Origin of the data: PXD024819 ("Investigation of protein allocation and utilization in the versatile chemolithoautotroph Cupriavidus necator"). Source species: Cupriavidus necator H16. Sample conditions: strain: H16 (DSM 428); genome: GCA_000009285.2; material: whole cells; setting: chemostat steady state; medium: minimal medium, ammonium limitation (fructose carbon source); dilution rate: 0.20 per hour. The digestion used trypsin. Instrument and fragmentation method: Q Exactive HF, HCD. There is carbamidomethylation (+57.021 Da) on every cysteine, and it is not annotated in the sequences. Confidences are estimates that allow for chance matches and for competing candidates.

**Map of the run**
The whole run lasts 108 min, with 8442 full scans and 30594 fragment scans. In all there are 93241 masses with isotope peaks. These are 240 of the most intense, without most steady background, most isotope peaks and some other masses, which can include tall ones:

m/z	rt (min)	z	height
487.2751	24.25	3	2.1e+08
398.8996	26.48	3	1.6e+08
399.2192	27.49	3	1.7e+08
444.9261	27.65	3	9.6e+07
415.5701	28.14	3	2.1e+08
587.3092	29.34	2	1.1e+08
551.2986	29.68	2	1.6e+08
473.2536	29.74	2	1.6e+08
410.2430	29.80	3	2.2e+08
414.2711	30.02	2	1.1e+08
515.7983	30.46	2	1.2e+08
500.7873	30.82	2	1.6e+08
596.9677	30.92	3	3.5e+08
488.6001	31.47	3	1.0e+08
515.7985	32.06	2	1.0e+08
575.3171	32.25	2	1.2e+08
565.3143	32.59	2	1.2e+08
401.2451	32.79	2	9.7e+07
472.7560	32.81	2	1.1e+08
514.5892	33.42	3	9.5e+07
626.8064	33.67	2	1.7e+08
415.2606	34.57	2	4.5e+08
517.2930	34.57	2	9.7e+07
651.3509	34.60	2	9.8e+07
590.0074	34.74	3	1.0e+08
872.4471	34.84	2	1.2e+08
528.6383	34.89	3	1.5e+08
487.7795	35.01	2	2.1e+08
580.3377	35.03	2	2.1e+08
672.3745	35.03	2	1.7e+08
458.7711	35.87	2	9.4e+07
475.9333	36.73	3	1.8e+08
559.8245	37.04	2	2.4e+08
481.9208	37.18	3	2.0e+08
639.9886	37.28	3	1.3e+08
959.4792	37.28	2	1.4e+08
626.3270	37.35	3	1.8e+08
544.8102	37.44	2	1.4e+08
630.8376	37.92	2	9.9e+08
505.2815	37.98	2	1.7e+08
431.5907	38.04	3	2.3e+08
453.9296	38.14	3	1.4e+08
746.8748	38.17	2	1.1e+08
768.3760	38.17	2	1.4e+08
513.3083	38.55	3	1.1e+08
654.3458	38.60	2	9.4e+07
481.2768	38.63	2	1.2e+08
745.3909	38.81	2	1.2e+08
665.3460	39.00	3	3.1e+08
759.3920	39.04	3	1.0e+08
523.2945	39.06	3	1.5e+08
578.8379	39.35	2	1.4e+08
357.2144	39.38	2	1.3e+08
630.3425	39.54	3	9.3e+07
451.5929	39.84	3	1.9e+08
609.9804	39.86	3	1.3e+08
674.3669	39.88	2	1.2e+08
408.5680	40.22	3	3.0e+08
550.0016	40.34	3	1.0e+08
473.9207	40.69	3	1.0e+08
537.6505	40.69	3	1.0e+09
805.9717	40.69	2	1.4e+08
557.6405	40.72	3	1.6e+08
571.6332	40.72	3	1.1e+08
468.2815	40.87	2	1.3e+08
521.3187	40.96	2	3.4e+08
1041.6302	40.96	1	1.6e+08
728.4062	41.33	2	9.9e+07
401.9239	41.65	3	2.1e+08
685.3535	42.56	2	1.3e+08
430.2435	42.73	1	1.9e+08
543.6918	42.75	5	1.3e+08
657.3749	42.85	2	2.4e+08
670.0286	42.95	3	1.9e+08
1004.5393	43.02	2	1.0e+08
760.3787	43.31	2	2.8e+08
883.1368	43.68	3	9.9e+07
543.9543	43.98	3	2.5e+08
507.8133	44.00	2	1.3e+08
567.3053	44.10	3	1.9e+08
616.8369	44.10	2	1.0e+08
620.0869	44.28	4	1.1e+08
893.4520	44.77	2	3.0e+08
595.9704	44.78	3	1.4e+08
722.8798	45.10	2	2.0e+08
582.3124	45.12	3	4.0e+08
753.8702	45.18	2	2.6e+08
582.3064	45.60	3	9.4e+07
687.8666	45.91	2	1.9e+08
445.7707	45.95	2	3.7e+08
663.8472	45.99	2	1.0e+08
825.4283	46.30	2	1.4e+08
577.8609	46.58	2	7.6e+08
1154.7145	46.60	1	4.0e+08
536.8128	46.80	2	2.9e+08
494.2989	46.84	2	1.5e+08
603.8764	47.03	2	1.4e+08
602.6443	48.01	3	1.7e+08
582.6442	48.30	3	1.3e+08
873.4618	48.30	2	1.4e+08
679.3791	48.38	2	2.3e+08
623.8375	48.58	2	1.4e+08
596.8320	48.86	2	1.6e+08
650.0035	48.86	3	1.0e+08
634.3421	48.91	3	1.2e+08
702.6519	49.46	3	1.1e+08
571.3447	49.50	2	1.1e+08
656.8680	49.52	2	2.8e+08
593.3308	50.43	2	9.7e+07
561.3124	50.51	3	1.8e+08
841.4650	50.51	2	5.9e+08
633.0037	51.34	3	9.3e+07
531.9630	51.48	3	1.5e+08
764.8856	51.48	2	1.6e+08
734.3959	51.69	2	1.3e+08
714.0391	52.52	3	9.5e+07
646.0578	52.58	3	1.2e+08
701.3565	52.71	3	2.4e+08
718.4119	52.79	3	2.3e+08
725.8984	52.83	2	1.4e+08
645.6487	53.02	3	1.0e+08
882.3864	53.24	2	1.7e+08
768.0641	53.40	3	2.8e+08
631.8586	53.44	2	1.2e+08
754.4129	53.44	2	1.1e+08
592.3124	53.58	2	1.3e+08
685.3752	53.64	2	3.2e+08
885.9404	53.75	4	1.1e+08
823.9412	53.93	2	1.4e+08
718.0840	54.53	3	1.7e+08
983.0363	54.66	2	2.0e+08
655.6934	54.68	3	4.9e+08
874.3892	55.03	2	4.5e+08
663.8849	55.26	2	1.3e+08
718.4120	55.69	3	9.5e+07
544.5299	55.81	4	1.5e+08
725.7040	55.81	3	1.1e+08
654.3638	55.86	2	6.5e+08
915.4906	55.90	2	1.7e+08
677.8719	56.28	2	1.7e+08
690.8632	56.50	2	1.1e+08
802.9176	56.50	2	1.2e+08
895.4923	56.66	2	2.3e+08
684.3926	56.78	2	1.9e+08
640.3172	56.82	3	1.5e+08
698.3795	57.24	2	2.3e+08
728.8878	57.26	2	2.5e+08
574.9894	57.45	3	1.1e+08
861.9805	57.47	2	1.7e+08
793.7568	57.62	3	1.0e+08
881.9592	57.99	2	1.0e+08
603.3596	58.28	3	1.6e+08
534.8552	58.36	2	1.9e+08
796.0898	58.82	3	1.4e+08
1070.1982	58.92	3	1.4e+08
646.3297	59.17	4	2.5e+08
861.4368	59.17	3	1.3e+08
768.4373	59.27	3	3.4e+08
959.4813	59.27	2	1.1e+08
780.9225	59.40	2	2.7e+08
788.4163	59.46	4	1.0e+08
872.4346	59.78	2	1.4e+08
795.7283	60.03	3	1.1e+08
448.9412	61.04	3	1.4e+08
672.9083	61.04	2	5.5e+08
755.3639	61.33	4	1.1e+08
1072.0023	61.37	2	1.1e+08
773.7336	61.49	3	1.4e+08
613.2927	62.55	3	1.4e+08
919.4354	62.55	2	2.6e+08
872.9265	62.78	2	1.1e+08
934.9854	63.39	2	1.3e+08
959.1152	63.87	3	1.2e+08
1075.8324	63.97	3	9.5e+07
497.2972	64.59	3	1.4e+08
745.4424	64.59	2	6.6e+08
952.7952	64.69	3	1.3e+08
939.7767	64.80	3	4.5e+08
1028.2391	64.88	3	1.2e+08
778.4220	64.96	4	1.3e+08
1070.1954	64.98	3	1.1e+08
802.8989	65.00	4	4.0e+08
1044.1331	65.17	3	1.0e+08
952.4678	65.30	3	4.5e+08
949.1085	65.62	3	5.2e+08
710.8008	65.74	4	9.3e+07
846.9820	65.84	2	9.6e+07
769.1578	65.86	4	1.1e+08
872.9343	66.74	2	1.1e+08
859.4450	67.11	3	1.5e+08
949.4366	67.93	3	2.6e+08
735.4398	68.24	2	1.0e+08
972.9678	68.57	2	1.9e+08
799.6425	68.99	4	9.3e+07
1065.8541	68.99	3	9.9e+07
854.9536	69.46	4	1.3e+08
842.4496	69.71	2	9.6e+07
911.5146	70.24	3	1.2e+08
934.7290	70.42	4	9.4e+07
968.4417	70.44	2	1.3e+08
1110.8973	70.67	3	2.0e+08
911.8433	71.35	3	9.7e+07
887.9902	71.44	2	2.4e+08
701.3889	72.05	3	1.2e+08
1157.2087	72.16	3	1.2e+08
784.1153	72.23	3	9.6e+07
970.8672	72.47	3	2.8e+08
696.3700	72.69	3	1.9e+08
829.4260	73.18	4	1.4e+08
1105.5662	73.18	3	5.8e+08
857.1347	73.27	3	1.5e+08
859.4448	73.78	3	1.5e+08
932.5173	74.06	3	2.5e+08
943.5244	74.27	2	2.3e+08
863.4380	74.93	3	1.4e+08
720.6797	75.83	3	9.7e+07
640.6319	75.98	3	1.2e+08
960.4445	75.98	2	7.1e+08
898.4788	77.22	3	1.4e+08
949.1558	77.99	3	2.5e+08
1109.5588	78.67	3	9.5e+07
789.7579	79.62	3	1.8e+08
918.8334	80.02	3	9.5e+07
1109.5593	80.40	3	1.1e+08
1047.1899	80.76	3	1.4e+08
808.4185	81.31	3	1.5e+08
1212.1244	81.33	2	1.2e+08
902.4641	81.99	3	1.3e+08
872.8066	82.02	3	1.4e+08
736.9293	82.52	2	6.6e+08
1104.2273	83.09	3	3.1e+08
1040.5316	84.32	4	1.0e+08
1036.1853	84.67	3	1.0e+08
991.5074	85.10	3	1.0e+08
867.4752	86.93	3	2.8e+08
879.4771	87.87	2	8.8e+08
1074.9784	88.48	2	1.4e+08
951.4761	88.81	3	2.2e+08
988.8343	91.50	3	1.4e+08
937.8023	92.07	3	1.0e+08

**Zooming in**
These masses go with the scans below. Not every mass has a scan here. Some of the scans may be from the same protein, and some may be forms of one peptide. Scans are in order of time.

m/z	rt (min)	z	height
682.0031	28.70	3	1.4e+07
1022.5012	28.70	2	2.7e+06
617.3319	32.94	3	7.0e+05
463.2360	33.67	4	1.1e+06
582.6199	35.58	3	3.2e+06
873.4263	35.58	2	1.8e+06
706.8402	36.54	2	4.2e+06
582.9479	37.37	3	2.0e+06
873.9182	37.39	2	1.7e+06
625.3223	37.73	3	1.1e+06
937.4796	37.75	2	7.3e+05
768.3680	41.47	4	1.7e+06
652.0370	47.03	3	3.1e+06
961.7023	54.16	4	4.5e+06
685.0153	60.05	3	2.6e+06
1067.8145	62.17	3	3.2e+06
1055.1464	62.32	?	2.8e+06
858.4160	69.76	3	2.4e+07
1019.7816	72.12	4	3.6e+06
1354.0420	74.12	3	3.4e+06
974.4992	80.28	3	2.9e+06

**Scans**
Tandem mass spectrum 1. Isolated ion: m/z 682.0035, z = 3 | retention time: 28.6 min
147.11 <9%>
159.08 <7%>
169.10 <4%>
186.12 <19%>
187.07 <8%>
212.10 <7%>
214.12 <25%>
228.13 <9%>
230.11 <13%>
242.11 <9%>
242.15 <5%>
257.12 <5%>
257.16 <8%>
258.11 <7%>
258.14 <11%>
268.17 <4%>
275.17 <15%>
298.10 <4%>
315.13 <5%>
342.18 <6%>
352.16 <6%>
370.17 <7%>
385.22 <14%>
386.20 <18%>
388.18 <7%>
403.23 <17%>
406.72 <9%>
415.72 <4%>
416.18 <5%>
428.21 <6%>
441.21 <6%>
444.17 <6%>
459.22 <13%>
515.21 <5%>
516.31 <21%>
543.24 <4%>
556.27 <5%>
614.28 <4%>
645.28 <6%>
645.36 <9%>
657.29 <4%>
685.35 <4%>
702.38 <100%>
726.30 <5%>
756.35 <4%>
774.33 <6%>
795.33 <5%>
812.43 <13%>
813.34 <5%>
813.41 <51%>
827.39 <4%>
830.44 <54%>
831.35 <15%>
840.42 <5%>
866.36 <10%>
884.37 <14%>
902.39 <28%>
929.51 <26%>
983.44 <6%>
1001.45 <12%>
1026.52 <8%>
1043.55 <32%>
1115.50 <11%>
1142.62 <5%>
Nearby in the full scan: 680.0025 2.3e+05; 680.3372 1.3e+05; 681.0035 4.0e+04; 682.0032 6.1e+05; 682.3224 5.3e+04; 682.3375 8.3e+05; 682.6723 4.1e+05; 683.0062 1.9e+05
What each peak is: y1 = 147.11, b2 = 159.08, int VN-CO = 186.12, int GE = 187.07, int TQ-H2O = 212.10, int VN = 214.12, int VQ = 228.13, int TQ = 230.11, b3-H2O = 242.11, int IQ = 242.15, int QQ = 257.12, y2-H2O = 257.16, int AGE = 258.11, y2-NH3 = 258.14, y2 = 275.17, int QGE = 315.13, int NVQ = 342.18, b4-H2O = 370.17, y3-H2O = 385.22, y3-NH3 = 386.20, b4 = 388.18, y3 = 403.23, y7-H2O++ = 406.72, y7++ = 415.72, int QGEI = 428.21, b5-H2O = 441.21, b5 = 459.22, y4 = 516.31, b7 = 645.28, y5 = 645.36, y6-NH3 = 685.35, y6 = 702.38, b8 = 774.33, y7-H2O = 812.43, b9-H2O = 813.34, y7-NH3 = 813.41, y7 = 830.44, b9 = 831.35, b10-H2O = 884.37, b10 = 902.39, y8 = 929.51, b11-H2O = 983.44, b11 = 1001.45, y9-NH3 = 1026.52, y9 = 1043.55, b12 = 1115.50, y10 = 1142.62
Possible identities:
1. ASTQAGEEGAVNVQGEIQQK - high, 99%
From: Fructose-1,6-bisphosphatase class 1 3 (fbp3, P19912)

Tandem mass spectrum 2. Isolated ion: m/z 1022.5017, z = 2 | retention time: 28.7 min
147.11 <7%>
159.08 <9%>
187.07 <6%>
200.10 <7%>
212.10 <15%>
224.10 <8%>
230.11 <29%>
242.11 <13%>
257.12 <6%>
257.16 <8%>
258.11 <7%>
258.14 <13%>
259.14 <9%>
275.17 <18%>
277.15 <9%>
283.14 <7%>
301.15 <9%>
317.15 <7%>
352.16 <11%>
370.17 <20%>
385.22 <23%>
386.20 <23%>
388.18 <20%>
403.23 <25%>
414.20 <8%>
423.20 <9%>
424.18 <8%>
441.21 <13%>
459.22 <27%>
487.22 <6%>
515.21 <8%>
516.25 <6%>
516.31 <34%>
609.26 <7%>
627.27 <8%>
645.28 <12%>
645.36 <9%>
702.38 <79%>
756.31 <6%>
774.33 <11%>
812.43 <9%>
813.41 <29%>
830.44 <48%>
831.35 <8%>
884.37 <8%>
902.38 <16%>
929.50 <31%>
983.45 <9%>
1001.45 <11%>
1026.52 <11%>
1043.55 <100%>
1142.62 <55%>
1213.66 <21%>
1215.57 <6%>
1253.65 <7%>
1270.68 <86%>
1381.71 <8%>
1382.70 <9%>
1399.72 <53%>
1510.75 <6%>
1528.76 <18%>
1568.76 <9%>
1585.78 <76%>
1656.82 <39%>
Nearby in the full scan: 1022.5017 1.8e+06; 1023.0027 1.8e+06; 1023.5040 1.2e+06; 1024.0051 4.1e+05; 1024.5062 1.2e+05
Same neutral mass as scan 1, in a different charge state and at about the same time. The peaks in common include scan 1's y3, y4, y5, y6, y7, y8, y9 and y10.
What each peak is: y1 = 147.11, b2 = 159.08, int GE = 187.07, int QA = 200.10, int TQ-H2O = 212.10, int TQ = 230.11, b3-H2O = 242.11, int QQ = 257.12, y2-H2O = 257.16, int AGE = 258.11, y2-NH3 = 258.14, y2 = 275.17, int TQA-H2O = 283.14, int TQA = 301.15, int STQ = 317.15, b4-H2O = 370.17, y3-H2O = 385.22, y3-NH3 = 386.20, b4 = 388.18, y3 = 403.23, int VQGE = 414.20, b5-H2O = 441.21, b5 = 459.22, y4 = 516.31, b7-H2O = 627.27, b7 = 645.28, y5 = 645.36, y6 = 702.38, b8 = 774.33, y7-H2O = 812.43, y7-NH3 = 813.41, y7 = 830.44, b9 = 831.35, b10-H2O = 884.37, b10 = 902.38, y8 = 929.50, b11-H2O = 983.45, b11 = 1001.45, y9-NH3 = 1026.52, y9 = 1043.55, y10 = 1142.62, y11 = 1213.66, y12-NH3 = 1253.65, y12 = 1270.68, y13-H2O = 1381.71, y13-H2O isotope = 1382.70, y13 = 1399.72, y14-H2O = 1510.75, y14 = 1528.76, y15-NH3 = 1568.76, y15 = 1585.78, y16 = 1656.82
Possible identities:
1. ASTQAGEEGAVNVQGEIQQK - high, 99%
From: Fructose-1,6-bisphosphatase class 1 3 (fbp3, P19912)

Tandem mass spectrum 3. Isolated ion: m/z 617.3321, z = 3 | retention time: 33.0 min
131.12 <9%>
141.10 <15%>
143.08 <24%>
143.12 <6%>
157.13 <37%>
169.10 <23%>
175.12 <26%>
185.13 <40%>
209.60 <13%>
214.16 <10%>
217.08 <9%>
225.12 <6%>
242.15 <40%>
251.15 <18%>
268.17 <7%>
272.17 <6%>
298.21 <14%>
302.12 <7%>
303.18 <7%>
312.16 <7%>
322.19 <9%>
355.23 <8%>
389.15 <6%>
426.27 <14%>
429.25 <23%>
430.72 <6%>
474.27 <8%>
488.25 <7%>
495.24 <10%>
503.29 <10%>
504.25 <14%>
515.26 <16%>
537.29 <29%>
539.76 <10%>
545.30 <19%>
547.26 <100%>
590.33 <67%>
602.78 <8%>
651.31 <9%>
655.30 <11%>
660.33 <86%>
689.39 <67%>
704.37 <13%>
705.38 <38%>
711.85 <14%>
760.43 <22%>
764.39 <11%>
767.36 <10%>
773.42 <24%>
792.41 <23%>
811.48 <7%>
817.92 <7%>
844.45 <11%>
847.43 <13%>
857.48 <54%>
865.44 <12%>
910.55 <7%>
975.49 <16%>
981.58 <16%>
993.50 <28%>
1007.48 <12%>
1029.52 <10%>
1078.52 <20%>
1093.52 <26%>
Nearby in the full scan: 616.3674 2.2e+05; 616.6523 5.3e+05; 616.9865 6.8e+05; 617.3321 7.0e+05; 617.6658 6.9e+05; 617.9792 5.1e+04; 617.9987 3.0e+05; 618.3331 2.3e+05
What each peak is: b2 = 143.08, y1 = 175.12, int PAV = 268.17, y8++ = 429.25, b9-H2O++ = 488.25, y4 = 503.29, y5 = 590.33, b6 = 651.31, y6 = 689.39, y7 = 760.43, b7 = 764.39, b8-H2O = 847.43, y8 = 857.48, b8 = 865.44, b9-H2O = 975.49, b9 = 993.50
Possible identities:
1. AAEELHLTQPAVSTQVR - high, 99%
From: LysR family transcriptional regulator (H16_B1705, Q0K0I4)

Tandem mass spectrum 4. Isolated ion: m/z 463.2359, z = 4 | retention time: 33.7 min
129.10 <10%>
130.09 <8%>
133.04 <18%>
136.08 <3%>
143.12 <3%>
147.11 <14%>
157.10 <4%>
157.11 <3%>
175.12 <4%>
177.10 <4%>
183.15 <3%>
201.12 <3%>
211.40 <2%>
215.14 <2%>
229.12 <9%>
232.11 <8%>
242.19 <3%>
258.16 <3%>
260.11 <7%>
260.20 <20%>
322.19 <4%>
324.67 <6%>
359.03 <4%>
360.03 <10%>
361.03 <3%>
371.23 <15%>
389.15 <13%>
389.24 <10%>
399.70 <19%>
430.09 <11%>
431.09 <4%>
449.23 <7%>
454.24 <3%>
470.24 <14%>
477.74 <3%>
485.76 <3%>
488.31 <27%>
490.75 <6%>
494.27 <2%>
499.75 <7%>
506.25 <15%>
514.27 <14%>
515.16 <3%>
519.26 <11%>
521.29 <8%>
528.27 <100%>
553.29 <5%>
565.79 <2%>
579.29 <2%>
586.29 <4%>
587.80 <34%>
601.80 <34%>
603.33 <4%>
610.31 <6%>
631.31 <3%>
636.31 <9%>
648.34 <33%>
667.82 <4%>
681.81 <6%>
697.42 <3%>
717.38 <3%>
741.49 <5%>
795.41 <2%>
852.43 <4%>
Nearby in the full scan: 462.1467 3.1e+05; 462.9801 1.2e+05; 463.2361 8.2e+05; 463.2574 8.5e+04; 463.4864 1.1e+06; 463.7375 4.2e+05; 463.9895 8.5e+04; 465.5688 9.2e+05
What each peak is: y1-H2O = 129.10, y1-NH3 = 130.09, imm. C(cam) = 133.04, y1 = 147.11, int VT = 201.12, int VE = 229.12, int CV-CO = 232.11, y2-H2O = 242.19, b2 = 258.16, int CV = 260.11, y2 = 260.20, y5++ = 324.67, y3-H2O = 371.23, int CVE = 389.15, y3 = 389.24, b7++ = 399.70, b8++ = 449.23, b4 = 470.24, y4 = 488.31, b9-H2O++ = 490.75, b9++ = 499.75, b10-H2O++ = 519.26, b10++ = 528.27, b11++ = 601.80, y5-NH3 = 631.31, y5 = 648.34, b12++ = 681.81, y6 = 795.41, y7 = 852.43
Possible identities:
1. RTPDGRDVTGFCVELK - high, 99%
From: Uncharacterized protein (H16_A3349, Q0K6F3)

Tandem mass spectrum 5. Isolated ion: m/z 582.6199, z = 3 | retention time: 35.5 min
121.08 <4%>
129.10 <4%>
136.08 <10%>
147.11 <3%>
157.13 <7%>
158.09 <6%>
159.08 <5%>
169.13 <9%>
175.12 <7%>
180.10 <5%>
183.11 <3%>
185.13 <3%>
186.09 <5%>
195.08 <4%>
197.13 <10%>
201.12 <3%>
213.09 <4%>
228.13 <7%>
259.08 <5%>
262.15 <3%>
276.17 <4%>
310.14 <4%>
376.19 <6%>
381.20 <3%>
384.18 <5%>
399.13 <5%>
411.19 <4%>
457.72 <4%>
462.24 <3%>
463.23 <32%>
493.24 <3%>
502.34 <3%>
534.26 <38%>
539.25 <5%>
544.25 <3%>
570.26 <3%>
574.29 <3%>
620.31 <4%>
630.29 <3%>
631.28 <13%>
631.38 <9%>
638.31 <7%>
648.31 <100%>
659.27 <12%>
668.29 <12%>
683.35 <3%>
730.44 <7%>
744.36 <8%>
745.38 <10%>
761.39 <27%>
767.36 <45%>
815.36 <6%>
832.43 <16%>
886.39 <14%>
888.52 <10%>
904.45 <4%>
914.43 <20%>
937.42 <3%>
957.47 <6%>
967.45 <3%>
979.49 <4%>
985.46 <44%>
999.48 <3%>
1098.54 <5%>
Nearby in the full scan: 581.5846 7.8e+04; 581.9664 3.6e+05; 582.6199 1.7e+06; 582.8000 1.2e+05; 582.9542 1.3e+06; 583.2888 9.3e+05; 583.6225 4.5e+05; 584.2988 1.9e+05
What each peak is: int AI-CO = 157.13, y1-NH3 = 158.09, int AS = 159.08, a2 = 169.13, y1 = 175.12, int AI = 185.13, int NA = 186.09, b2 = 197.13, int PD = 213.09, int IN = 228.13, y2 = 262.15, int PPD = 310.14, y3 = 376.19, y7++ = 381.20, int PPDT = 411.19, y4 = 463.23, y5 = 534.26, int PPDTQ = 539.25, b6-H2O = 620.31, y6-H2O = 630.29, y6-NH3 = 631.28, b6 = 638.31, y6 = 648.31, int PPDTQE = 668.29, y7-NH3 = 744.36, y7 = 761.39, b7 = 767.36, y8 = 832.43, b8 = 914.43, a9 = 957.47, b9-H2O = 967.45, y9 = 979.49, b9 = 985.46, b10 = 1098.54
Possible identities:
1. VPPDTQEFAINASNSR - high, 98%
From: Fructose-1,6-bisphosphatase class 1 3 (fbp3, P19912)

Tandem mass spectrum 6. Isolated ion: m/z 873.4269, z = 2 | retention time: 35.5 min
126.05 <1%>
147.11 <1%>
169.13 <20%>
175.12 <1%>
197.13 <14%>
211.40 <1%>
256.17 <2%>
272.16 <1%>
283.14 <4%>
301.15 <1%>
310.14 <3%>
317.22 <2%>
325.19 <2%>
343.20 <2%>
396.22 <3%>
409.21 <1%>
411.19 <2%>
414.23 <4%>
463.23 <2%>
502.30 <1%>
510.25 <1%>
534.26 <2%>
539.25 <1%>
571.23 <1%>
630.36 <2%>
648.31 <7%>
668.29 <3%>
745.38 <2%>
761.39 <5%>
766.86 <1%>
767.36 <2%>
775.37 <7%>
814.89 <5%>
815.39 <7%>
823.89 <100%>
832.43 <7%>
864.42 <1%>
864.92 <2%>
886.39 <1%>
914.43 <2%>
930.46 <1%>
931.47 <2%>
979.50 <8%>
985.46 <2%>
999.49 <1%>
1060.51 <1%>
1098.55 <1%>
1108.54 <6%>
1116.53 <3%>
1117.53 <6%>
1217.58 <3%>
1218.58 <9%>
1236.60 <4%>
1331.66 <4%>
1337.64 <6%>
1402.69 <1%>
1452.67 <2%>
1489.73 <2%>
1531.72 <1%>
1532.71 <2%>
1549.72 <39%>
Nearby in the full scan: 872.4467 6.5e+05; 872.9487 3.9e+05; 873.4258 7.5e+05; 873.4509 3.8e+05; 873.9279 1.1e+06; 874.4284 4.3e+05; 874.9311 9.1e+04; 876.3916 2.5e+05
The same neutral mass as scan 5, in a different charge state and at about the same time. Recurring here: that scan's b10, y1, y4, y5, y6, y7, y8 and y9.
What each peak is: a2 = 169.13, y1 = 175.12, b2 = 197.13, int PPD = 310.14, b4 = 409.21, int PPDT = 411.19, y4 = 463.23, b5 = 510.25, y5 = 534.26, int PPDTQ = 539.25, int PDTQE = 571.23, y6 = 648.31, int PPDTQE = 668.29, y7 = 761.39, y14-NH3++ = 766.86, b7 = 767.36, y14++ = 775.37, y15-H2O++ = 814.89, y15-H2O++ isotope = 815.39, y15++ = 823.89, y8 = 832.43, precursor-H2O++ = 864.42, precursor-NH3++ = 864.92, b8 = 914.43, y9 = 979.50, b9 = 985.46, b10 = 1098.55, y10 = 1108.54, y11-H2O = 1218.58, y11 = 1236.60, y12 = 1337.64, y13 = 1452.67, y14-H2O = 1531.72, y14-NH3 = 1532.71, y14 = 1549.72
Possible identities:
1. VPPDTQEFAINASNSR - high, 99%
From: Fructose-1,6-bisphosphatase class 1 3 (fbp3, P19912)
Probable second peptide in the scan: AAISALTGENADQNAGIK [z=2] - y1 = 147.11, b3 = 256.17, y3 = 317.22, b4 = 343.20, b5 = 414.23, y5 = 502.30, y6 = 630.36, y7 = 745.38, y9 = 930.46, y11 = 1116.53, y12 = 1217.58

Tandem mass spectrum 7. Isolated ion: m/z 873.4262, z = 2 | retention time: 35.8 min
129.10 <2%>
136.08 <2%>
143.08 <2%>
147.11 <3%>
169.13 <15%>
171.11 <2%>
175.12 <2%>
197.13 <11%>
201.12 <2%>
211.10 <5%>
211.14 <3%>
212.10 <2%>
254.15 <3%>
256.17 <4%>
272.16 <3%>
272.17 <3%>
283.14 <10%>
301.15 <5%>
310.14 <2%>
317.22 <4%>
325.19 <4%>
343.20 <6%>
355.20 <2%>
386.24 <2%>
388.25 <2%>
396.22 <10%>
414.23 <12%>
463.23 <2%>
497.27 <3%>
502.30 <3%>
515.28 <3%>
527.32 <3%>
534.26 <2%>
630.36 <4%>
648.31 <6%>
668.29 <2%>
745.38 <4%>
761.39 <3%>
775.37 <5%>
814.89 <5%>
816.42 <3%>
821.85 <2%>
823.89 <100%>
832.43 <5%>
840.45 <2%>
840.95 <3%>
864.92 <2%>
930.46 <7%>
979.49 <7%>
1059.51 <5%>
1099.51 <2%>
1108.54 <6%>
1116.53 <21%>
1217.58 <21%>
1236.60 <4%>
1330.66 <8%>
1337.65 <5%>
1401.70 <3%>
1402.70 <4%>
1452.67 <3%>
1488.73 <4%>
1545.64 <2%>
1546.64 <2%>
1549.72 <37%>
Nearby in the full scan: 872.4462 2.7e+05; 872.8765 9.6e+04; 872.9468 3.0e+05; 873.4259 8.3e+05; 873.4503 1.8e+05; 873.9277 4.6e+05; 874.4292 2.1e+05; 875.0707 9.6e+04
The same neutral mass as scan 5, in a different charge state and at about the same time. Shared peaks include scan 5's b2, y1, y4, y5, y6, y7, y8 and y9.
What each peak is: a2 = 169.13, y1 = 175.12, b2 = 197.13, int PPD = 310.14, y4 = 463.23, y5 = 534.26, y6 = 648.31, int PPDTQE = 668.29, y7 = 761.39, y14++ = 775.37, y15-H2O++ = 814.89, y15++ = 823.89, y8 = 832.43, precursor-NH3++ = 864.92, y9 = 979.49, y10 = 1108.54, y11 = 1236.60, y12 = 1337.65, y13 = 1452.67, y14 = 1549.72
Possible identities:
1. VPPDTQEFAINASNSR - high, 99%
From: Fructose-1,6-bisphosphatase class 1 3 (fbp3, P19912)

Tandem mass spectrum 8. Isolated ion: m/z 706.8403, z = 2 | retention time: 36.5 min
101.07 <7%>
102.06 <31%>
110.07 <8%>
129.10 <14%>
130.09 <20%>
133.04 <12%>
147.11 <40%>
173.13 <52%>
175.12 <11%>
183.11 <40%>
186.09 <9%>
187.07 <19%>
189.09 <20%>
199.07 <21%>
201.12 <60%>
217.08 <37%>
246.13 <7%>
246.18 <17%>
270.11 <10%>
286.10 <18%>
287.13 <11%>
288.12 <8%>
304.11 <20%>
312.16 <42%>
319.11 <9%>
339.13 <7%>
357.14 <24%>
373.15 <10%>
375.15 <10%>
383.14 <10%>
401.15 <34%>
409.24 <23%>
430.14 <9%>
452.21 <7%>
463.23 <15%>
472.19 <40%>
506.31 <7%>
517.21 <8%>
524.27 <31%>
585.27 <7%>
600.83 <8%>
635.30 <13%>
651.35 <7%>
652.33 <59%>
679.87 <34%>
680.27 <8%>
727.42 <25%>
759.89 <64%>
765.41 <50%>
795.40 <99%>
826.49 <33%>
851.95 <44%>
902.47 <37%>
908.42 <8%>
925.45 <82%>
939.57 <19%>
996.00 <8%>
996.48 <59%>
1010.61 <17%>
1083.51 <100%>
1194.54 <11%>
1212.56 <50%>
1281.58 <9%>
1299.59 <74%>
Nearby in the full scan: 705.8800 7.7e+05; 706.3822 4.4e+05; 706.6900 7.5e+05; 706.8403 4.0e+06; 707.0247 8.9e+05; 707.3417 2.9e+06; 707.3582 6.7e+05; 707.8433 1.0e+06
What each peak is: imm. Q = 101.07, imm. E = 102.06, y1-H2O = 129.10, y1-NH3 = 130.09, imm. C(cam) = 133.04, y1 = 147.11, a2 = 173.13, b2-H2O = 183.11, int SE-CO = 189.09, int SE-H2O = 199.07, b2 = 201.12, int SE = 217.08, y2 = 246.18, int ESA-H2O = 270.11, int SES-H2O = 286.10, int ESA = 288.12, int SES = 304.11, b3-H2O = 312.16, int SAC = 319.11, int SESA = 375.15, y3 = 409.24, y7++ = 463.23, int CIQD = 517.21, y4 = 524.27, y5-NH3 = 635.30, y5 = 652.33, y6 = 765.41, y7-NH3 = 908.42, y7 = 925.45, y8 = 996.48, y9 = 1083.51, y10-H2O = 1194.54, y10 = 1212.56, y11-H2O = 1281.58, y11 = 1299.59
Possible identities:
1. ISESACIQDYVK - high, 99%
From: Glutathione S-transferase (H16_A1648, Q0KB41)

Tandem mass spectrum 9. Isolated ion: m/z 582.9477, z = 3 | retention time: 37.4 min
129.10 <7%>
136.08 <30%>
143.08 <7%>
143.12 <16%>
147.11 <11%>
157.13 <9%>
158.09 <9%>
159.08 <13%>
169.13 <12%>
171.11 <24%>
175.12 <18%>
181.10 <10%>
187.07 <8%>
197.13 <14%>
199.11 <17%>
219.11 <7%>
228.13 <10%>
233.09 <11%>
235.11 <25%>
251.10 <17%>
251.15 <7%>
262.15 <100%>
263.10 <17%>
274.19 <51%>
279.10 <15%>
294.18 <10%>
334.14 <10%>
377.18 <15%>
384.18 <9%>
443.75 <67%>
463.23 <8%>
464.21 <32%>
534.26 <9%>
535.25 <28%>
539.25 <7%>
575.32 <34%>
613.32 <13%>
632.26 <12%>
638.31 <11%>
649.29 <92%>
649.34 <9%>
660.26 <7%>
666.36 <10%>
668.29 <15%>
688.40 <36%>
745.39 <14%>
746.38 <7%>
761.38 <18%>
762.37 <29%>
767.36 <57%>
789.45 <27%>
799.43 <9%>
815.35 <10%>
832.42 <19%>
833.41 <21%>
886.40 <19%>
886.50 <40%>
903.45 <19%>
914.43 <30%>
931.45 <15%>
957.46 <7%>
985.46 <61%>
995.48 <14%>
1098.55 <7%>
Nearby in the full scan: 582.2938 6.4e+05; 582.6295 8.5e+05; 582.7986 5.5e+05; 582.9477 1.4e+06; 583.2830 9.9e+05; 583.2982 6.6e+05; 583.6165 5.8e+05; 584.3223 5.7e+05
Compared with scan 6, this peptide measures about 0.98 Da heavier. Shared peaks include scan 6's b2, b7, b8, b9, b10 and y1. Moved by the same mass: scan 6's y4 to 464.21, y5 to 535.25, y6 to 649.29, y7 to 762.37, y8 to 833.41.
What each peak is: y1-NH3 = 158.09, int AS = 159.08, a2 = 169.13, y1 = 175.12, b2 = 197.13, int FA = 219.11, int IN = 228.13, y2 = 262.15, b3 = 294.18, y3 = 377.18, y4 = 464.21, y5 = 535.25, int PPDTQ = 539.25, y6-NH3 = 632.26, b6 = 638.31, y6 = 649.29, int PPDTQE = 668.29, y7 = 762.37, b7 = 767.36, y8 = 833.41, b8 = 914.43, b9 = 985.46, b10 = 1098.55
Possible identities:
1. VPPDTQEFAINASN[Deamidated]SR - high, 98%
From: Fructose-1,6-bisphosphatase class 1 3 (fbp3, P19912)

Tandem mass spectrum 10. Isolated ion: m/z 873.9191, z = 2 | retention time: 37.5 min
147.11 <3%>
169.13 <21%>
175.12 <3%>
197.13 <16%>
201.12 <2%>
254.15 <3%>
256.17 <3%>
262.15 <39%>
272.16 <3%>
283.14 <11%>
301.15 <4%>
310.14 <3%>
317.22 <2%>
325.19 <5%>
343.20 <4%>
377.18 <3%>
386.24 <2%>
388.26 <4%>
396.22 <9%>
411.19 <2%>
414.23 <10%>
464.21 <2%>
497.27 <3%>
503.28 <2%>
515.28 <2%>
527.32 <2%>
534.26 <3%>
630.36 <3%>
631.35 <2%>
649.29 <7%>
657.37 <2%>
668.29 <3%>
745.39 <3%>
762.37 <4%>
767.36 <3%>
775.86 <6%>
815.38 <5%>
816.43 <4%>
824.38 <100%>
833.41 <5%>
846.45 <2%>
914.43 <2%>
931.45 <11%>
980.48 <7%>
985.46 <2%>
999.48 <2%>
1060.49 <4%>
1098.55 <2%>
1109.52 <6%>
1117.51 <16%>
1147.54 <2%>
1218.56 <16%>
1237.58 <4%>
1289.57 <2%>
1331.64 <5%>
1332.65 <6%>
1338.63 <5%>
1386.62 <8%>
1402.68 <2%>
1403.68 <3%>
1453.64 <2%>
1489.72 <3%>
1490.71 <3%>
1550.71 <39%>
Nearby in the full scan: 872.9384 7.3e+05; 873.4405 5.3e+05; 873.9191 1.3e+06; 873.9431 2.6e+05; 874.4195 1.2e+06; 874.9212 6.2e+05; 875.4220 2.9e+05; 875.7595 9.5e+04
Same neutral mass as scan 9, at another charge and at about the same time. Shared peaks include that scan's b10, y1, y2, y3, y4, y6, y7 and y8.
What each peak is: a2 = 169.13, y1 = 175.12, b2 = 197.13, y2 = 262.15, int PPD = 310.14, y3 = 377.18, int PPDT = 411.19, y4 = 464.21, y6 = 649.29, int PPDTQE = 668.29, y7 = 762.37, b7 = 767.36, y14++ = 775.86, y15-H2O++ = 815.38, y15++ = 824.38, y8 = 833.41, b8 = 914.43, y9 = 980.48, b9 = 985.46, b10 = 1098.55, y10 = 1109.52, y11 = 1237.58, y12 = 1338.63, y13 = 1453.64, y14 = 1550.71
Possible identities:
1. VPPDTQEFAINASN[Deamidated]SR - high, 99%
From: Fructose-1,6-bisphosphatase class 1 3 (fbp3, P19912)

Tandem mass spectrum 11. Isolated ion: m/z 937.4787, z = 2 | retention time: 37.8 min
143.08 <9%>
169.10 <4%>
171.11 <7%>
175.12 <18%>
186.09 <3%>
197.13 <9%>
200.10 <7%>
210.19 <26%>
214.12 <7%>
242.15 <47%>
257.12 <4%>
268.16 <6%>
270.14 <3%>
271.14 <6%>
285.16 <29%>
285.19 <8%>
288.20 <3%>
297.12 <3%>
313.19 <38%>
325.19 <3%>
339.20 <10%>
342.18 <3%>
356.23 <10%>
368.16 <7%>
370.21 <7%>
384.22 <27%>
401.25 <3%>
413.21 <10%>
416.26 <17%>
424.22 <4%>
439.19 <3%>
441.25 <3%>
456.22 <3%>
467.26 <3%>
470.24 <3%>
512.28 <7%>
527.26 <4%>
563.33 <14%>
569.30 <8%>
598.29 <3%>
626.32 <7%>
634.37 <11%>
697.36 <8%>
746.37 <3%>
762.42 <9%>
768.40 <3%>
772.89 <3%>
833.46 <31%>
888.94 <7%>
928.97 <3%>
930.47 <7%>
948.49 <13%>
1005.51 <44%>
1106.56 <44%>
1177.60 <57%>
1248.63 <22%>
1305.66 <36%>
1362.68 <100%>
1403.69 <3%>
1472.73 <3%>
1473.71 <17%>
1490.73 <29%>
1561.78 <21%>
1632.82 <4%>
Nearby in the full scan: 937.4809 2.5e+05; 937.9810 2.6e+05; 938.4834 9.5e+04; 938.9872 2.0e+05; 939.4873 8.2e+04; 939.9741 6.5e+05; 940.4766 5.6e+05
What each peak is: b2 = 143.08, int AV = 171.11, y1 = 175.12, int QG = 186.09, int AQ = 200.10, b3 = 242.15, int AQG = 257.12, int AAQ = 271.14, a4 = 285.19, y2 = 288.20, b4 = 313.19, a5 = 356.23, int VAAQ = 370.21, b5 = 384.22, y4 = 416.26, b6 = 512.28, y5 = 563.33, b7 = 569.30, b8 = 626.32, y6 = 634.37, b9 = 697.36, y7 = 762.42, b10 = 768.40, y8 = 833.46, precursor-NH3++ = 928.97, y9-H2O = 930.47, y9 = 948.49, y10 = 1005.51, y11 = 1106.56, y12 = 1177.60, y13 = 1248.63, y14 = 1305.66, y15 = 1362.68, y16-H2O = 1472.73, y16-NH3 = 1473.71, y16 = 1490.73, y17 = 1561.78, y18 = 1632.82
Possible identities:
1. AAVAAQGGAATGDAQAFGALR - high, 99%
From: Hydroxyacylglutathione hydrolase (gloB2, Q0K8W8)

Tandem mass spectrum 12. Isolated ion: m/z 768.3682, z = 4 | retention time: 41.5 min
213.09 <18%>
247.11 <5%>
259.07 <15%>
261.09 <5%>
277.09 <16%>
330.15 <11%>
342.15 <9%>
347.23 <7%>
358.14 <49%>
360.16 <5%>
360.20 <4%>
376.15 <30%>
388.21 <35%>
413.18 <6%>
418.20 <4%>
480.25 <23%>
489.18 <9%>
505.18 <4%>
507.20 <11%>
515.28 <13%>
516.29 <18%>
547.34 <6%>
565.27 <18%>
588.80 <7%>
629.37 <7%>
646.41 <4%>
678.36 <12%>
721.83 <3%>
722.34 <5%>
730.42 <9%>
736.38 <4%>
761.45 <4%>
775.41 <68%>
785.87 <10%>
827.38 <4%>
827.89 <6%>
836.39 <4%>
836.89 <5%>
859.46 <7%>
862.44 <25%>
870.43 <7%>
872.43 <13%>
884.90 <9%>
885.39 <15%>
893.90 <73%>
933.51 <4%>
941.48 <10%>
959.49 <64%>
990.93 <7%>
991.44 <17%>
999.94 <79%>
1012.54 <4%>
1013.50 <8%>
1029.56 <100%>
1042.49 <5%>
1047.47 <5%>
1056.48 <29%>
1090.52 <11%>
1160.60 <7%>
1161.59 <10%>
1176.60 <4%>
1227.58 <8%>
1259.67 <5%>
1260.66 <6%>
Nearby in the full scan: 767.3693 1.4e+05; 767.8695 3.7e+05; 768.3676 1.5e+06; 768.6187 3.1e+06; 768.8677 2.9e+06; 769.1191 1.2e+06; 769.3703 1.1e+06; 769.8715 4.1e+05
What each peak is: int DP = 213.09, y6++ = 388.21, y3 = 418.20, y8++ = 480.25, y4 = 565.27, y5 = 678.36, b12++ = 721.83, b12++ isotope = 722.34, y6 = 775.41, b13++ = 785.87, b14-H2O++ = 827.38, b14-H2O++ isotope = 827.89, b14++ = 836.39, b14++ isotope = 836.89, y7 = 862.44, b7 = 870.43, b15-H2O++ = 884.90, b15-NH3++ = 885.39, b15++ = 893.90, y8-H2O = 941.48, y8 = 959.49, b17-H2O++ = 990.93, b17-NH3++ = 991.44, b17++ = 999.94, b18-H2O++ = 1047.47, b18++ = 1056.48, b9 = 1090.52, b10 = 1227.58
Possible identities:
1. NEVERIEGYHTNQTDPDLPSPLFNER - high, 99%
From: Fructose-1,6-bisphosphatase class 1 3 (fbp3, P19912)
Probable second peptide in the scan: EM[Oxidation]VMPGDNVSITVK [z=2] - b2 = 277.09, y3 = 347.23, b3 = 376.15, b4 = 507.20, y5 = 547.34, y6 = 646.41, y10 = 1029.56, y11 = 1160.60, y12 = 1259.67

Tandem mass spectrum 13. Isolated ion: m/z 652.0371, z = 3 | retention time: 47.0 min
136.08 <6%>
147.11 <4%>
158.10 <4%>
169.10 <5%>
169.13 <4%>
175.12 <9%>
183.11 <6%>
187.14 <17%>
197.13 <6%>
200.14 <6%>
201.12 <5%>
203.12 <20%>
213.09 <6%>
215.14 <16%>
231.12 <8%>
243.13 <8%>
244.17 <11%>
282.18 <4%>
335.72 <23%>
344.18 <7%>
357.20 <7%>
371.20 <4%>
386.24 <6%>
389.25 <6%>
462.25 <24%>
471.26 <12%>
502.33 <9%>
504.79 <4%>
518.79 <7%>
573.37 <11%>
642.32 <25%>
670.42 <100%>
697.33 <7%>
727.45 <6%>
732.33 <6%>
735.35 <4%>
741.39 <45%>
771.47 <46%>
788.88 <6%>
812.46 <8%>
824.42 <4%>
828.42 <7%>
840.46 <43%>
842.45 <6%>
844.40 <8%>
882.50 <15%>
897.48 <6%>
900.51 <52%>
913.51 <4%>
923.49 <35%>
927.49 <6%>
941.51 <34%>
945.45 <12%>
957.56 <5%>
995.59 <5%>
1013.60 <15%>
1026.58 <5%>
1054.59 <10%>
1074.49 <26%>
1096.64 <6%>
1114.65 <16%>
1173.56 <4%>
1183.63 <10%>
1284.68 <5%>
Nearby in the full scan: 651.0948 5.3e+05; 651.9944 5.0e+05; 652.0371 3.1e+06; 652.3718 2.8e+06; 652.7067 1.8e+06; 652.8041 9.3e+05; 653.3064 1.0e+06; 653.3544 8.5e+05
What each peak is: int PA = 169.10, y1 = 175.12, int VT-H2O = 183.11, int TL-CO = 187.14, int TL-H2O = 197.13, int VT = 201.12, int TL = 215.14, int LE = 243.13, int PAL = 282.18, y6++ = 335.72, int TLE = 344.18, b7++ = 371.20, y7++ = 386.24, y3 = 389.25, b9-H2O++ = 462.25, b9++ = 471.26, y4 = 502.33, b10-H2O++ = 518.79, y5 = 573.37, b6 = 642.32, y6 = 670.42, b7 = 741.39, y7 = 771.47, a8 = 812.46, b8 = 840.46, y8-H2O = 882.50, y8 = 900.51, a9 = 913.51, b9-H2O = 923.49, b9 = 941.51, y9-H2O = 995.59, y9 = 1013.60, b10 = 1054.59, y10-H2O = 1096.64, y10 = 1114.65, b11 = 1183.63, b12 = 1284.68
Possible identities:
1. ALREGDVVTLETPALTLR - high, 99%
From: Hydroxyacylglutathione hydrolase (gloB2, Q0K8W8)

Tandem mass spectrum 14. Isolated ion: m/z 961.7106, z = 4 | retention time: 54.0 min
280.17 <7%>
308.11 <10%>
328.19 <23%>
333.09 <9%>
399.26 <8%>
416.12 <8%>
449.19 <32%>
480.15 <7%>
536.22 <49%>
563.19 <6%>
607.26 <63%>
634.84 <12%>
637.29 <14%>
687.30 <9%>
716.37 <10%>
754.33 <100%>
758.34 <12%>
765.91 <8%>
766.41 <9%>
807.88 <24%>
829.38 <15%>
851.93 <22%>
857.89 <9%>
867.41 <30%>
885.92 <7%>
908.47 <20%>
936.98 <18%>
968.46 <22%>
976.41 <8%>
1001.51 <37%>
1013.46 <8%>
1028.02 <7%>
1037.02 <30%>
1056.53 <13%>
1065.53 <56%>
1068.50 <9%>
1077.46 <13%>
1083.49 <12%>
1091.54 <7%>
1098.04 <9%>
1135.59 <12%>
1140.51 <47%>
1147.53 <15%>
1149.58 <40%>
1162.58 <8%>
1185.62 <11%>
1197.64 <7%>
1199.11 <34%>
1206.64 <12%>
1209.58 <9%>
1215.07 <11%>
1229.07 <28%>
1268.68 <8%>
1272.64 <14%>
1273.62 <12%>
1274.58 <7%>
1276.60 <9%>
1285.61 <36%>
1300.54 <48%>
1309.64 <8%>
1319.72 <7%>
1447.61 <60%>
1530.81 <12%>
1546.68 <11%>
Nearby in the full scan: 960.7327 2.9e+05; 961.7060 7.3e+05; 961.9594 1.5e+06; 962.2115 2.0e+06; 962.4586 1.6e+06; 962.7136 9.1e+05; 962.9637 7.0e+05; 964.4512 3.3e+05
What each peak is: int FC = 308.11, b3 = 328.19, int CGD = 333.09, y4 = 449.19, int FCGD = 480.15, y5 = 536.22, y6 = 607.26, b13++ = 634.84, b14++ = 716.37, y7 = 754.33, b15++ = 765.91, b15++ isotope = 766.41, b17++ = 851.93, y16++ = 857.89, y8 = 867.41, b18++ = 908.47, b19++ = 936.98, y9 = 968.46, b20++ = 1001.51, b21-H2O++ = 1028.02, b21++ = 1037.02, b22-H2O++ = 1056.53, b22++ = 1065.53, y10 = 1083.49, y11 = 1140.51, b24++ = 1149.58, b12 = 1197.64, b25++ = 1199.11, b13 = 1268.68, b26++ = 1272.64, y12 = 1300.54, y13 = 1447.61, b15 = 1530.81, y14 = 1546.68
Possible identities:
1. VLDVPGHTAGHIAYVGDLGEAGPAVFCGDTLFASGCGR - high, 99%
From: Hydroxyacylglutathione hydrolase (gloB2, Q0K8W8)

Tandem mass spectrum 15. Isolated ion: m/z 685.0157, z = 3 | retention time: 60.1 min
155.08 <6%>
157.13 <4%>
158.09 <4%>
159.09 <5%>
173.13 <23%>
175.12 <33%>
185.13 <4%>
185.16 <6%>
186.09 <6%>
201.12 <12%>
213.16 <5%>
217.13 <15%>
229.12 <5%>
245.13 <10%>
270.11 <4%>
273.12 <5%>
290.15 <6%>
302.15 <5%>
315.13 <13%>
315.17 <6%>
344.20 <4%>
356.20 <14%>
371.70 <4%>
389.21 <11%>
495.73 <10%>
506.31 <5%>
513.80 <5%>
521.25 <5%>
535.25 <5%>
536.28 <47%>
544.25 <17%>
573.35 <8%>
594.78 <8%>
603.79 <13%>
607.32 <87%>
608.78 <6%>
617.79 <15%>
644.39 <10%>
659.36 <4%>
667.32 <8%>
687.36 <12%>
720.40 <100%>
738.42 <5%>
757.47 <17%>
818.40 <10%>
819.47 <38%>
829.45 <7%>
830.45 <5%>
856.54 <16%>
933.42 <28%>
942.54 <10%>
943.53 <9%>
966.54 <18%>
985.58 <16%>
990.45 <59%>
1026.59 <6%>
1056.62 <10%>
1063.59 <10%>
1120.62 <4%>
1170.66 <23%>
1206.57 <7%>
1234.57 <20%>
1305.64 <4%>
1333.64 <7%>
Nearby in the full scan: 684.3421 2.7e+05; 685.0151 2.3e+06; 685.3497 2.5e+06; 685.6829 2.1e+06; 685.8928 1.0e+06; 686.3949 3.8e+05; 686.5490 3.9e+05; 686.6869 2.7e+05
What each peak is: int GP = 155.08, int LA-CO = 157.13, y1-NH3 = 158.09, y1 = 175.12, int LA = 185.13, int VL-CO = 185.16, int VL = 213.16, int PF-CO = 217.13, int PF = 245.13, int DGP = 270.11, y2-NH3 = 273.12, y2 = 290.15, int GPF = 302.15, int PFV = 344.20, b3 = 356.20, y3 = 389.21, b9++ = 495.73, b10-H2O++ = 535.25, y4 = 536.28, b10++ = 544.25, y5 = 607.32, b11-H2O++ = 608.78, b11++ = 617.79, a6 = 659.36, b12++ = 667.32, b6 = 687.36, y6 = 720.40, b7 = 818.40, y7 = 819.47, b8 = 933.42, y8 = 966.54, b9 = 990.45, y9 = 1063.59, y10 = 1120.62, a11 = 1206.57, b11 = 1234.57, a12 = 1305.64, b12 = 1333.64
Possible identities:
1. AQRPSFMDGPFVLAFVDR - high, 98%
From: Uncharacterized protein (H16_A3349, Q0K6F3)

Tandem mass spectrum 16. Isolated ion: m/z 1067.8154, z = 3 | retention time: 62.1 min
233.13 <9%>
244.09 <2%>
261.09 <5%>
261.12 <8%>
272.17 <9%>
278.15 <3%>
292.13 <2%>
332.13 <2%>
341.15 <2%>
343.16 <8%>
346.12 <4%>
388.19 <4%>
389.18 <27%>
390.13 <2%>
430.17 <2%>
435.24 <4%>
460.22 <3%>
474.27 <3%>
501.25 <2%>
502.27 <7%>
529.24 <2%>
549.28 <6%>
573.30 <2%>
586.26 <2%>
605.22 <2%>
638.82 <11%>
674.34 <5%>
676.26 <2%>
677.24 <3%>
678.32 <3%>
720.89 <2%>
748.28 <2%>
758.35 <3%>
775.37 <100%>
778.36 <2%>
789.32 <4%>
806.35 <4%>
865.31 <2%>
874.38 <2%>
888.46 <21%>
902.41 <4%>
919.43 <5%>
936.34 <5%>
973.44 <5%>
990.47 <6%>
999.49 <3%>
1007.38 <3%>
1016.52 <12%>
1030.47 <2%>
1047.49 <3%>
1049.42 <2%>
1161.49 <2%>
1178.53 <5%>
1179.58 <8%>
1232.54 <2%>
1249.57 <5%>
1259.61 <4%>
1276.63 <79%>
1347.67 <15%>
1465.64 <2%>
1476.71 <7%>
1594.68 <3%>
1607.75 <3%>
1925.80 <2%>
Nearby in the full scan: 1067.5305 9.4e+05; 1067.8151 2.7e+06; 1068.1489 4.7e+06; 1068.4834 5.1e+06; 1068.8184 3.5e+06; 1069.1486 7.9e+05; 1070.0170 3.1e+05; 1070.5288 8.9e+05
What each peak is: int PY-CO = 233.13, int NE = 244.09, int EM = 261.09, int PY = 261.12, y2 = 272.17, int YQ = 292.13, int MEA = 332.13, int PEN = 341.15, b3 = 343.16, int SEE = 346.12, y6++ = 388.19, int PYQ = 389.18, int EEM = 390.13, int NEW = 430.17, y3 = 435.24, int APYQ = 460.22, a4 = 501.25, int PYQI = 502.27, b4 = 529.24, y4 = 549.28, b5 = 586.26, y10++ = 638.82, y11++ = 674.34, y5 = 678.32, y6-NH3 = 758.35, y6 = 775.37, b7-NH3 = 789.32, b7 = 806.35, y7 = 888.46, b8-NH3 = 902.41, b8 = 919.43, b9-NH3 = 973.44, b9 = 990.47, y8-NH3 = 999.49, y8 = 1016.52, b10-NH3 = 1030.47, b10 = 1047.49, b11-NH3 = 1161.49, b11 = 1178.53, y9 = 1179.58, b12-NH3 = 1232.54, b12 = 1249.57, y10-NH3 = 1259.61, y10 = 1276.63, y11 = 1347.67, b14 = 1465.64, y12 = 1476.71, b15 = 1594.68, y13 = 1607.75, b18 = 1925.80
Possible identities:
1. VNEWGGYLAGMASEEMEAPYQIPENYPR - high, 99%
From: Fructose-1,6-bisphosphatase class 1 3 (fbp3, P19912)

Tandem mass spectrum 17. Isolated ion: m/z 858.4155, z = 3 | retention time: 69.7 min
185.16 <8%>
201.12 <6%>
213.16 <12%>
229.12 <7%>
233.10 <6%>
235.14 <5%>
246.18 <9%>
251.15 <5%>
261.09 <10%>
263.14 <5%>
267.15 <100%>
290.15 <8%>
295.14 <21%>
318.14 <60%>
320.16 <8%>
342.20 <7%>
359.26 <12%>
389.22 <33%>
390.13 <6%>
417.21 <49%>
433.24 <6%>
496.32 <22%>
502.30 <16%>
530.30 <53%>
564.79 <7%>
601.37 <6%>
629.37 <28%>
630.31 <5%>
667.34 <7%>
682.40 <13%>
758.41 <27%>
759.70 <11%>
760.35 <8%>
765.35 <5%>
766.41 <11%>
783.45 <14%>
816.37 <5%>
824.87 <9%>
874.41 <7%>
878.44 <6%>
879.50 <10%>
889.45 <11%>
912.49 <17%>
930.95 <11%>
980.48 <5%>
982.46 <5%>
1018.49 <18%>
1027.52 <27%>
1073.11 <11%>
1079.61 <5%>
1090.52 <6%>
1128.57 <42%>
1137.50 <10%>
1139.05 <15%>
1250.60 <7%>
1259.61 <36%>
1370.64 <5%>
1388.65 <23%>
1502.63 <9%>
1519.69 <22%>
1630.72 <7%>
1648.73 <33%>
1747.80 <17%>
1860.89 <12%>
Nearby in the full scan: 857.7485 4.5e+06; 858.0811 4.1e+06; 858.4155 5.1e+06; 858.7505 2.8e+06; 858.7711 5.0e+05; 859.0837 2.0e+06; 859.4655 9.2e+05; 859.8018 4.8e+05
What each peak is: -
Possible identities: no confident match

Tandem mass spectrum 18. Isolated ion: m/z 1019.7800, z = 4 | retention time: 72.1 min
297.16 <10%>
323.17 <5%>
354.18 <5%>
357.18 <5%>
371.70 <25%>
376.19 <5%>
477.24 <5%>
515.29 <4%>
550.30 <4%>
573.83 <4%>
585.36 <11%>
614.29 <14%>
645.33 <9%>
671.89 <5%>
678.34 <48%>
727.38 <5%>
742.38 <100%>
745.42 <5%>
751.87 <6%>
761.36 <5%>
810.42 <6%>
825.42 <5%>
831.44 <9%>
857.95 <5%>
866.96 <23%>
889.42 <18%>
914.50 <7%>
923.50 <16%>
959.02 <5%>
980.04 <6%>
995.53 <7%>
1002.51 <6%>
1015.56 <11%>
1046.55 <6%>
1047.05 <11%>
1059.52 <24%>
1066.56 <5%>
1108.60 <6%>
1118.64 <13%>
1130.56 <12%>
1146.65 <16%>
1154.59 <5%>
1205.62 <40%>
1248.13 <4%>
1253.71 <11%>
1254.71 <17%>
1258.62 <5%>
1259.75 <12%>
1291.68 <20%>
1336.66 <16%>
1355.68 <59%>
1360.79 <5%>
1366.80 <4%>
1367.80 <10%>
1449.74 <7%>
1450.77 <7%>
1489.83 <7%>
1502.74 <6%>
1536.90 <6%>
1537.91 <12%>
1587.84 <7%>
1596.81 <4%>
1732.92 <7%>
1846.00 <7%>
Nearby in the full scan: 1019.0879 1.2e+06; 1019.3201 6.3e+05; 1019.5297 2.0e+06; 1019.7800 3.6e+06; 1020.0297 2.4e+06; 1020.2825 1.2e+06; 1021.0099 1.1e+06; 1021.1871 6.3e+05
What each peak is: int PQA = 297.16, y7++ = 323.17, int PQAG = 354.18, int N[Deamidated]GAI = 357.18, y8++ = 371.70, y5 = 477.24, b10-H2O++ = 515.29, b11++ = 573.83, int PQAGLM[Oxidation] = 614.29, y7 = 645.33, b13-H2O++ = 671.89, y14++ = 678.34, y8 = 742.38, b14++ = 745.42, y15++ = 751.87, y9-CH4SO = 825.42, b16++ = 831.44, b17-H2O++ = 857.95, b17++ = 866.96, y9 = 889.42, b18-H2O++ = 914.50, b18++ = 923.50, b19++ = 980.04, y11-CH4SO = 995.53, y10 = 1002.51, b20++ = 1015.56, y11 = 1059.52, y12-CH4SO = 1066.56, b21++ = 1108.60, y12 = 1130.56, b11 = 1146.65, y13 = 1258.62, b12 = 1259.75, y14-CH4SO = 1291.68, y14 = 1355.68, b13 = 1360.79, b14 = 1489.83, y15 = 1502.74, b15-NH3 = 1587.84, b17 = 1732.92, b18 = 1846.00
Possible identities:
1. IPTLVLHDGTVLTEN[Deamidated]GAIIAWLGDAFPQAGLM[Oxidation]PPAGSSAR with an M+2 precursor - fairly high, 90%
From: Glutathione S-transferase (H16_A1648, Q0KB41)

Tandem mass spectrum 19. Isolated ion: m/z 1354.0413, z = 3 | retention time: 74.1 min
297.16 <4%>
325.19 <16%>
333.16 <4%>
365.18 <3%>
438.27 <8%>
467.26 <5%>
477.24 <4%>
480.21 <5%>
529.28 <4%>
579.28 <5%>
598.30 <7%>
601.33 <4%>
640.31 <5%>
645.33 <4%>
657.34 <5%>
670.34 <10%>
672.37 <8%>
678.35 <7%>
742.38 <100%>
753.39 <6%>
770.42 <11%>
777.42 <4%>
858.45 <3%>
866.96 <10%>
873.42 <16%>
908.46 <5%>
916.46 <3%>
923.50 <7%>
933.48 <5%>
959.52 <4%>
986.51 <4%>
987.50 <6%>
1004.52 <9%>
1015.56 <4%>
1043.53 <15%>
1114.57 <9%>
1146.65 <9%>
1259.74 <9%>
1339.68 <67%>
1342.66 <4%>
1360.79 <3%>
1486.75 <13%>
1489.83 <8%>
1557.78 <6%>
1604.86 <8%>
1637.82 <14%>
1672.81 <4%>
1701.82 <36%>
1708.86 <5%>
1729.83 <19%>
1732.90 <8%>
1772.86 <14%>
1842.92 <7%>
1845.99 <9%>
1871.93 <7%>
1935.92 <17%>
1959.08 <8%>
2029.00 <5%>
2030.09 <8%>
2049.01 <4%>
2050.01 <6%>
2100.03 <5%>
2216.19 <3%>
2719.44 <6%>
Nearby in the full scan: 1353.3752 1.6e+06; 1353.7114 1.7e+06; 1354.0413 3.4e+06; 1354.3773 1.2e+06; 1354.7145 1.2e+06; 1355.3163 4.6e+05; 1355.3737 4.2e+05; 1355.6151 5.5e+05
What each peak is: int PQA = 297.16, int PQAGL = 467.26, y5 = 477.24, int PQAGLM = 598.30, y7 = 645.33, y14++ = 670.34, y8 = 742.38, b17++ = 866.96, y9 = 873.42, b18++ = 923.50, y10 = 986.51, b20++ = 1015.56, y11 = 1043.53, y12 = 1114.57, b11 = 1146.65, b12 = 1259.74, y14 = 1339.68, b13 = 1360.79, y15 = 1486.75, b14 = 1489.83, y16 = 1557.78, b15 = 1604.86, y17 = 1672.81, y18 = 1729.83, b17 = 1732.90, y19 = 1842.92, b18 = 1845.99, b19 = 1959.08, y20 = 2029.00, y21 = 2100.03, b21 = 2216.19, b26 = 2719.44
Possible identities:
1. IPTLVLHDGTVLTEN[Deamidated]GAIIAWLGDAFPQAGLMPPAGSSAR with an M+2 precursor - fairly high, 90%
From: Glutathione S-transferase (H16_A1648, Q0KB41)

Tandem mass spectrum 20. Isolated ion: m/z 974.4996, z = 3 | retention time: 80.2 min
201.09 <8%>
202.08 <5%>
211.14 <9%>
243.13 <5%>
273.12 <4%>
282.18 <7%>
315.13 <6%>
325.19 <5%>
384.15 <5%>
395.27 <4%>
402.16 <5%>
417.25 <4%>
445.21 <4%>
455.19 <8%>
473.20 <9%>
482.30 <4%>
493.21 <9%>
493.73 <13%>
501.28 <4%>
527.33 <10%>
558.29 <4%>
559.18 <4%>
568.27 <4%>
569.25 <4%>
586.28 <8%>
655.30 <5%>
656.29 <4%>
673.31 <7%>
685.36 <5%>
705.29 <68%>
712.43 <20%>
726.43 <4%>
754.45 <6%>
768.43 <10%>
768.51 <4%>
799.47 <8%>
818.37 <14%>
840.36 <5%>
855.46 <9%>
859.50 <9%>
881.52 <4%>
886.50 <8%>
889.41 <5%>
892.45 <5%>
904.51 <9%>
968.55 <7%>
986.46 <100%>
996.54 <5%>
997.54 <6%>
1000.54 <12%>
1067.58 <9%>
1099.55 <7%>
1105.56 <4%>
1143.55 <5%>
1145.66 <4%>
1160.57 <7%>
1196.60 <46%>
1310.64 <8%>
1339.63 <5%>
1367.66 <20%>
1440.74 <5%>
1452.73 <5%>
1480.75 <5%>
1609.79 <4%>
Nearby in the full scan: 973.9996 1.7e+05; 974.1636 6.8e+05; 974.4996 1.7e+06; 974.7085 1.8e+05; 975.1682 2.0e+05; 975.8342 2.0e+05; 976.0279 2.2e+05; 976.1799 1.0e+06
What each peak is: b2 = 201.09, int NS = 202.08, int PL = 211.14, int LE = 243.13, int NSA = 273.12, int LPA = 282.18, b3 = 315.13, int NPL = 325.19, b4-H2O = 384.15, int PLLA = 395.27, b4 = 402.16, y8++ = 445.21, b5-H2O = 455.19, b5 = 473.20, y4 = 493.21, y9++ = 493.73, int PDCAD = 559.18, b6-H2O = 568.27, b6-NH3 = 569.25, b6 = 586.28, b7-H2O = 655.30, b7-NH3 = 656.29, b7 = 673.31, y6 = 705.29, y7 = 818.37, y8 = 889.41, a10 = 968.55, y9 = 986.46, b10 = 996.54, b10 isotope = 997.54, b11 = 1067.58, y10 = 1099.55, y11 = 1196.60, y12 = 1310.64, y13 = 1367.66, b14 = 1440.74, y14 = 1480.75, y15 = 1609.79
Possible identities:
1. AENSALSPLLAMLEIGNPLPALPDCADK with an M+1 precursor - high, 99%
From: Uncharacterized protein (H16_A3349, Q0K6F3)

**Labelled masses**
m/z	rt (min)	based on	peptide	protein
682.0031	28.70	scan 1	ASTQAGEEGAVNVQGEIQQK	fbp3
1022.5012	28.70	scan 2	ASTQAGEEGAVNVQGEIQQK	fbp3
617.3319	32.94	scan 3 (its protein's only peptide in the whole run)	AAEELHLTQPAVSTQVR	LysR family transcriptional regulator (Q0K0I4) (rests on one peptide)
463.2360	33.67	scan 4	RTPDGRDVTGFCVELK	Uncharacterized protein (Q0K6F3)
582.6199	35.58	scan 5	VPPDTQEFAINASNSR	fbp3
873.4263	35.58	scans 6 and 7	VPPDTQEFAINASNSR	fbp3
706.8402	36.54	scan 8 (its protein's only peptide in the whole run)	ISESACIQDYVK	Glutathione S-transferase (Q0KB41) (rests on one peptide)
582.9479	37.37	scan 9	VPPDTQEFAINASN[Deamidated]SR	fbp3
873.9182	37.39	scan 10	VPPDTQEFAINASN[Deamidated]SR	fbp3
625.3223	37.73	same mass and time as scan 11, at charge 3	AAVAAQGGAATGDAQAFGALR	gloB2
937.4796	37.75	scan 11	AAVAAQGGAATGDAQAFGALR	gloB2
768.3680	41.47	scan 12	NEVERIEGYHTNQTDPDLPSPLFNER	fbp3
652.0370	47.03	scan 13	ALREGDVVTLETPALTLR	gloB2
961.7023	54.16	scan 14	VLDVPGHTAGHIAYVGDLGEAGPAVFCGDTLFASGCGR	gloB2
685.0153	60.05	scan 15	AQRPSFMDGPFVLAFVDR	Uncharacterized protein (Q0K6F3)
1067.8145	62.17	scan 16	VNEWGGYLAGMASEEMEAPYQIPENYPR	fbp3
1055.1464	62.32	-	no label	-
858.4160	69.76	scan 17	no label	-
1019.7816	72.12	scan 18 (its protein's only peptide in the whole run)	IPTLVLHDGTVLTEN[Deamidated]GAIIAWLGDAFPQAGLM[Oxidation]PPAGSSAR with an M+2 precursor	Glutathione S-transferase (Q0KB41) (rests on one peptide)
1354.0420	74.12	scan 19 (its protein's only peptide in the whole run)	IPTLVLHDGTVLTEN[Deamidated]GAIIAWLGDAFPQAGLMPPAGSSAR with an M+2 precursor	Glutathione S-transferase (Q0KB41) (rests on one peptide)
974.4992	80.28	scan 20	AENSALSPLLAMLEIGNPLPALPDCADK with an M+1 precursor	Uncharacterized protein (Q0K6F3)

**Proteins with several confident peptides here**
- Scans 1, 2, 5, 6, 7, 9, 10, 12 and 16: 4 peptides of Fructose-1,6-bisphosphatase class 1 3 (fbp3, P19912). These scans cover residues 57-76, 88-115, 208-223 and 332-357 of its 364 residues.
- Scans 4, 15 and 20: 3 peptides of Uncharacterized protein (H16_A3349, Q0K6F3). These scans cover residues 43-86 and 99-116 of its 244 residues.
- Scans 8, 18 and 19: 2 peptides of Glutathione S-transferase (H16_A1648, Q0KB41). These scans cover residues 53-92 and 175-186 of its 201 residues.
- Scans 11, 13 and 14: 3 peptides of Hydroxyacylglutathione hydrolase (gloB2, Q0K8W8). These scans cover residues 96-151 and 241-261 of its 268 residues.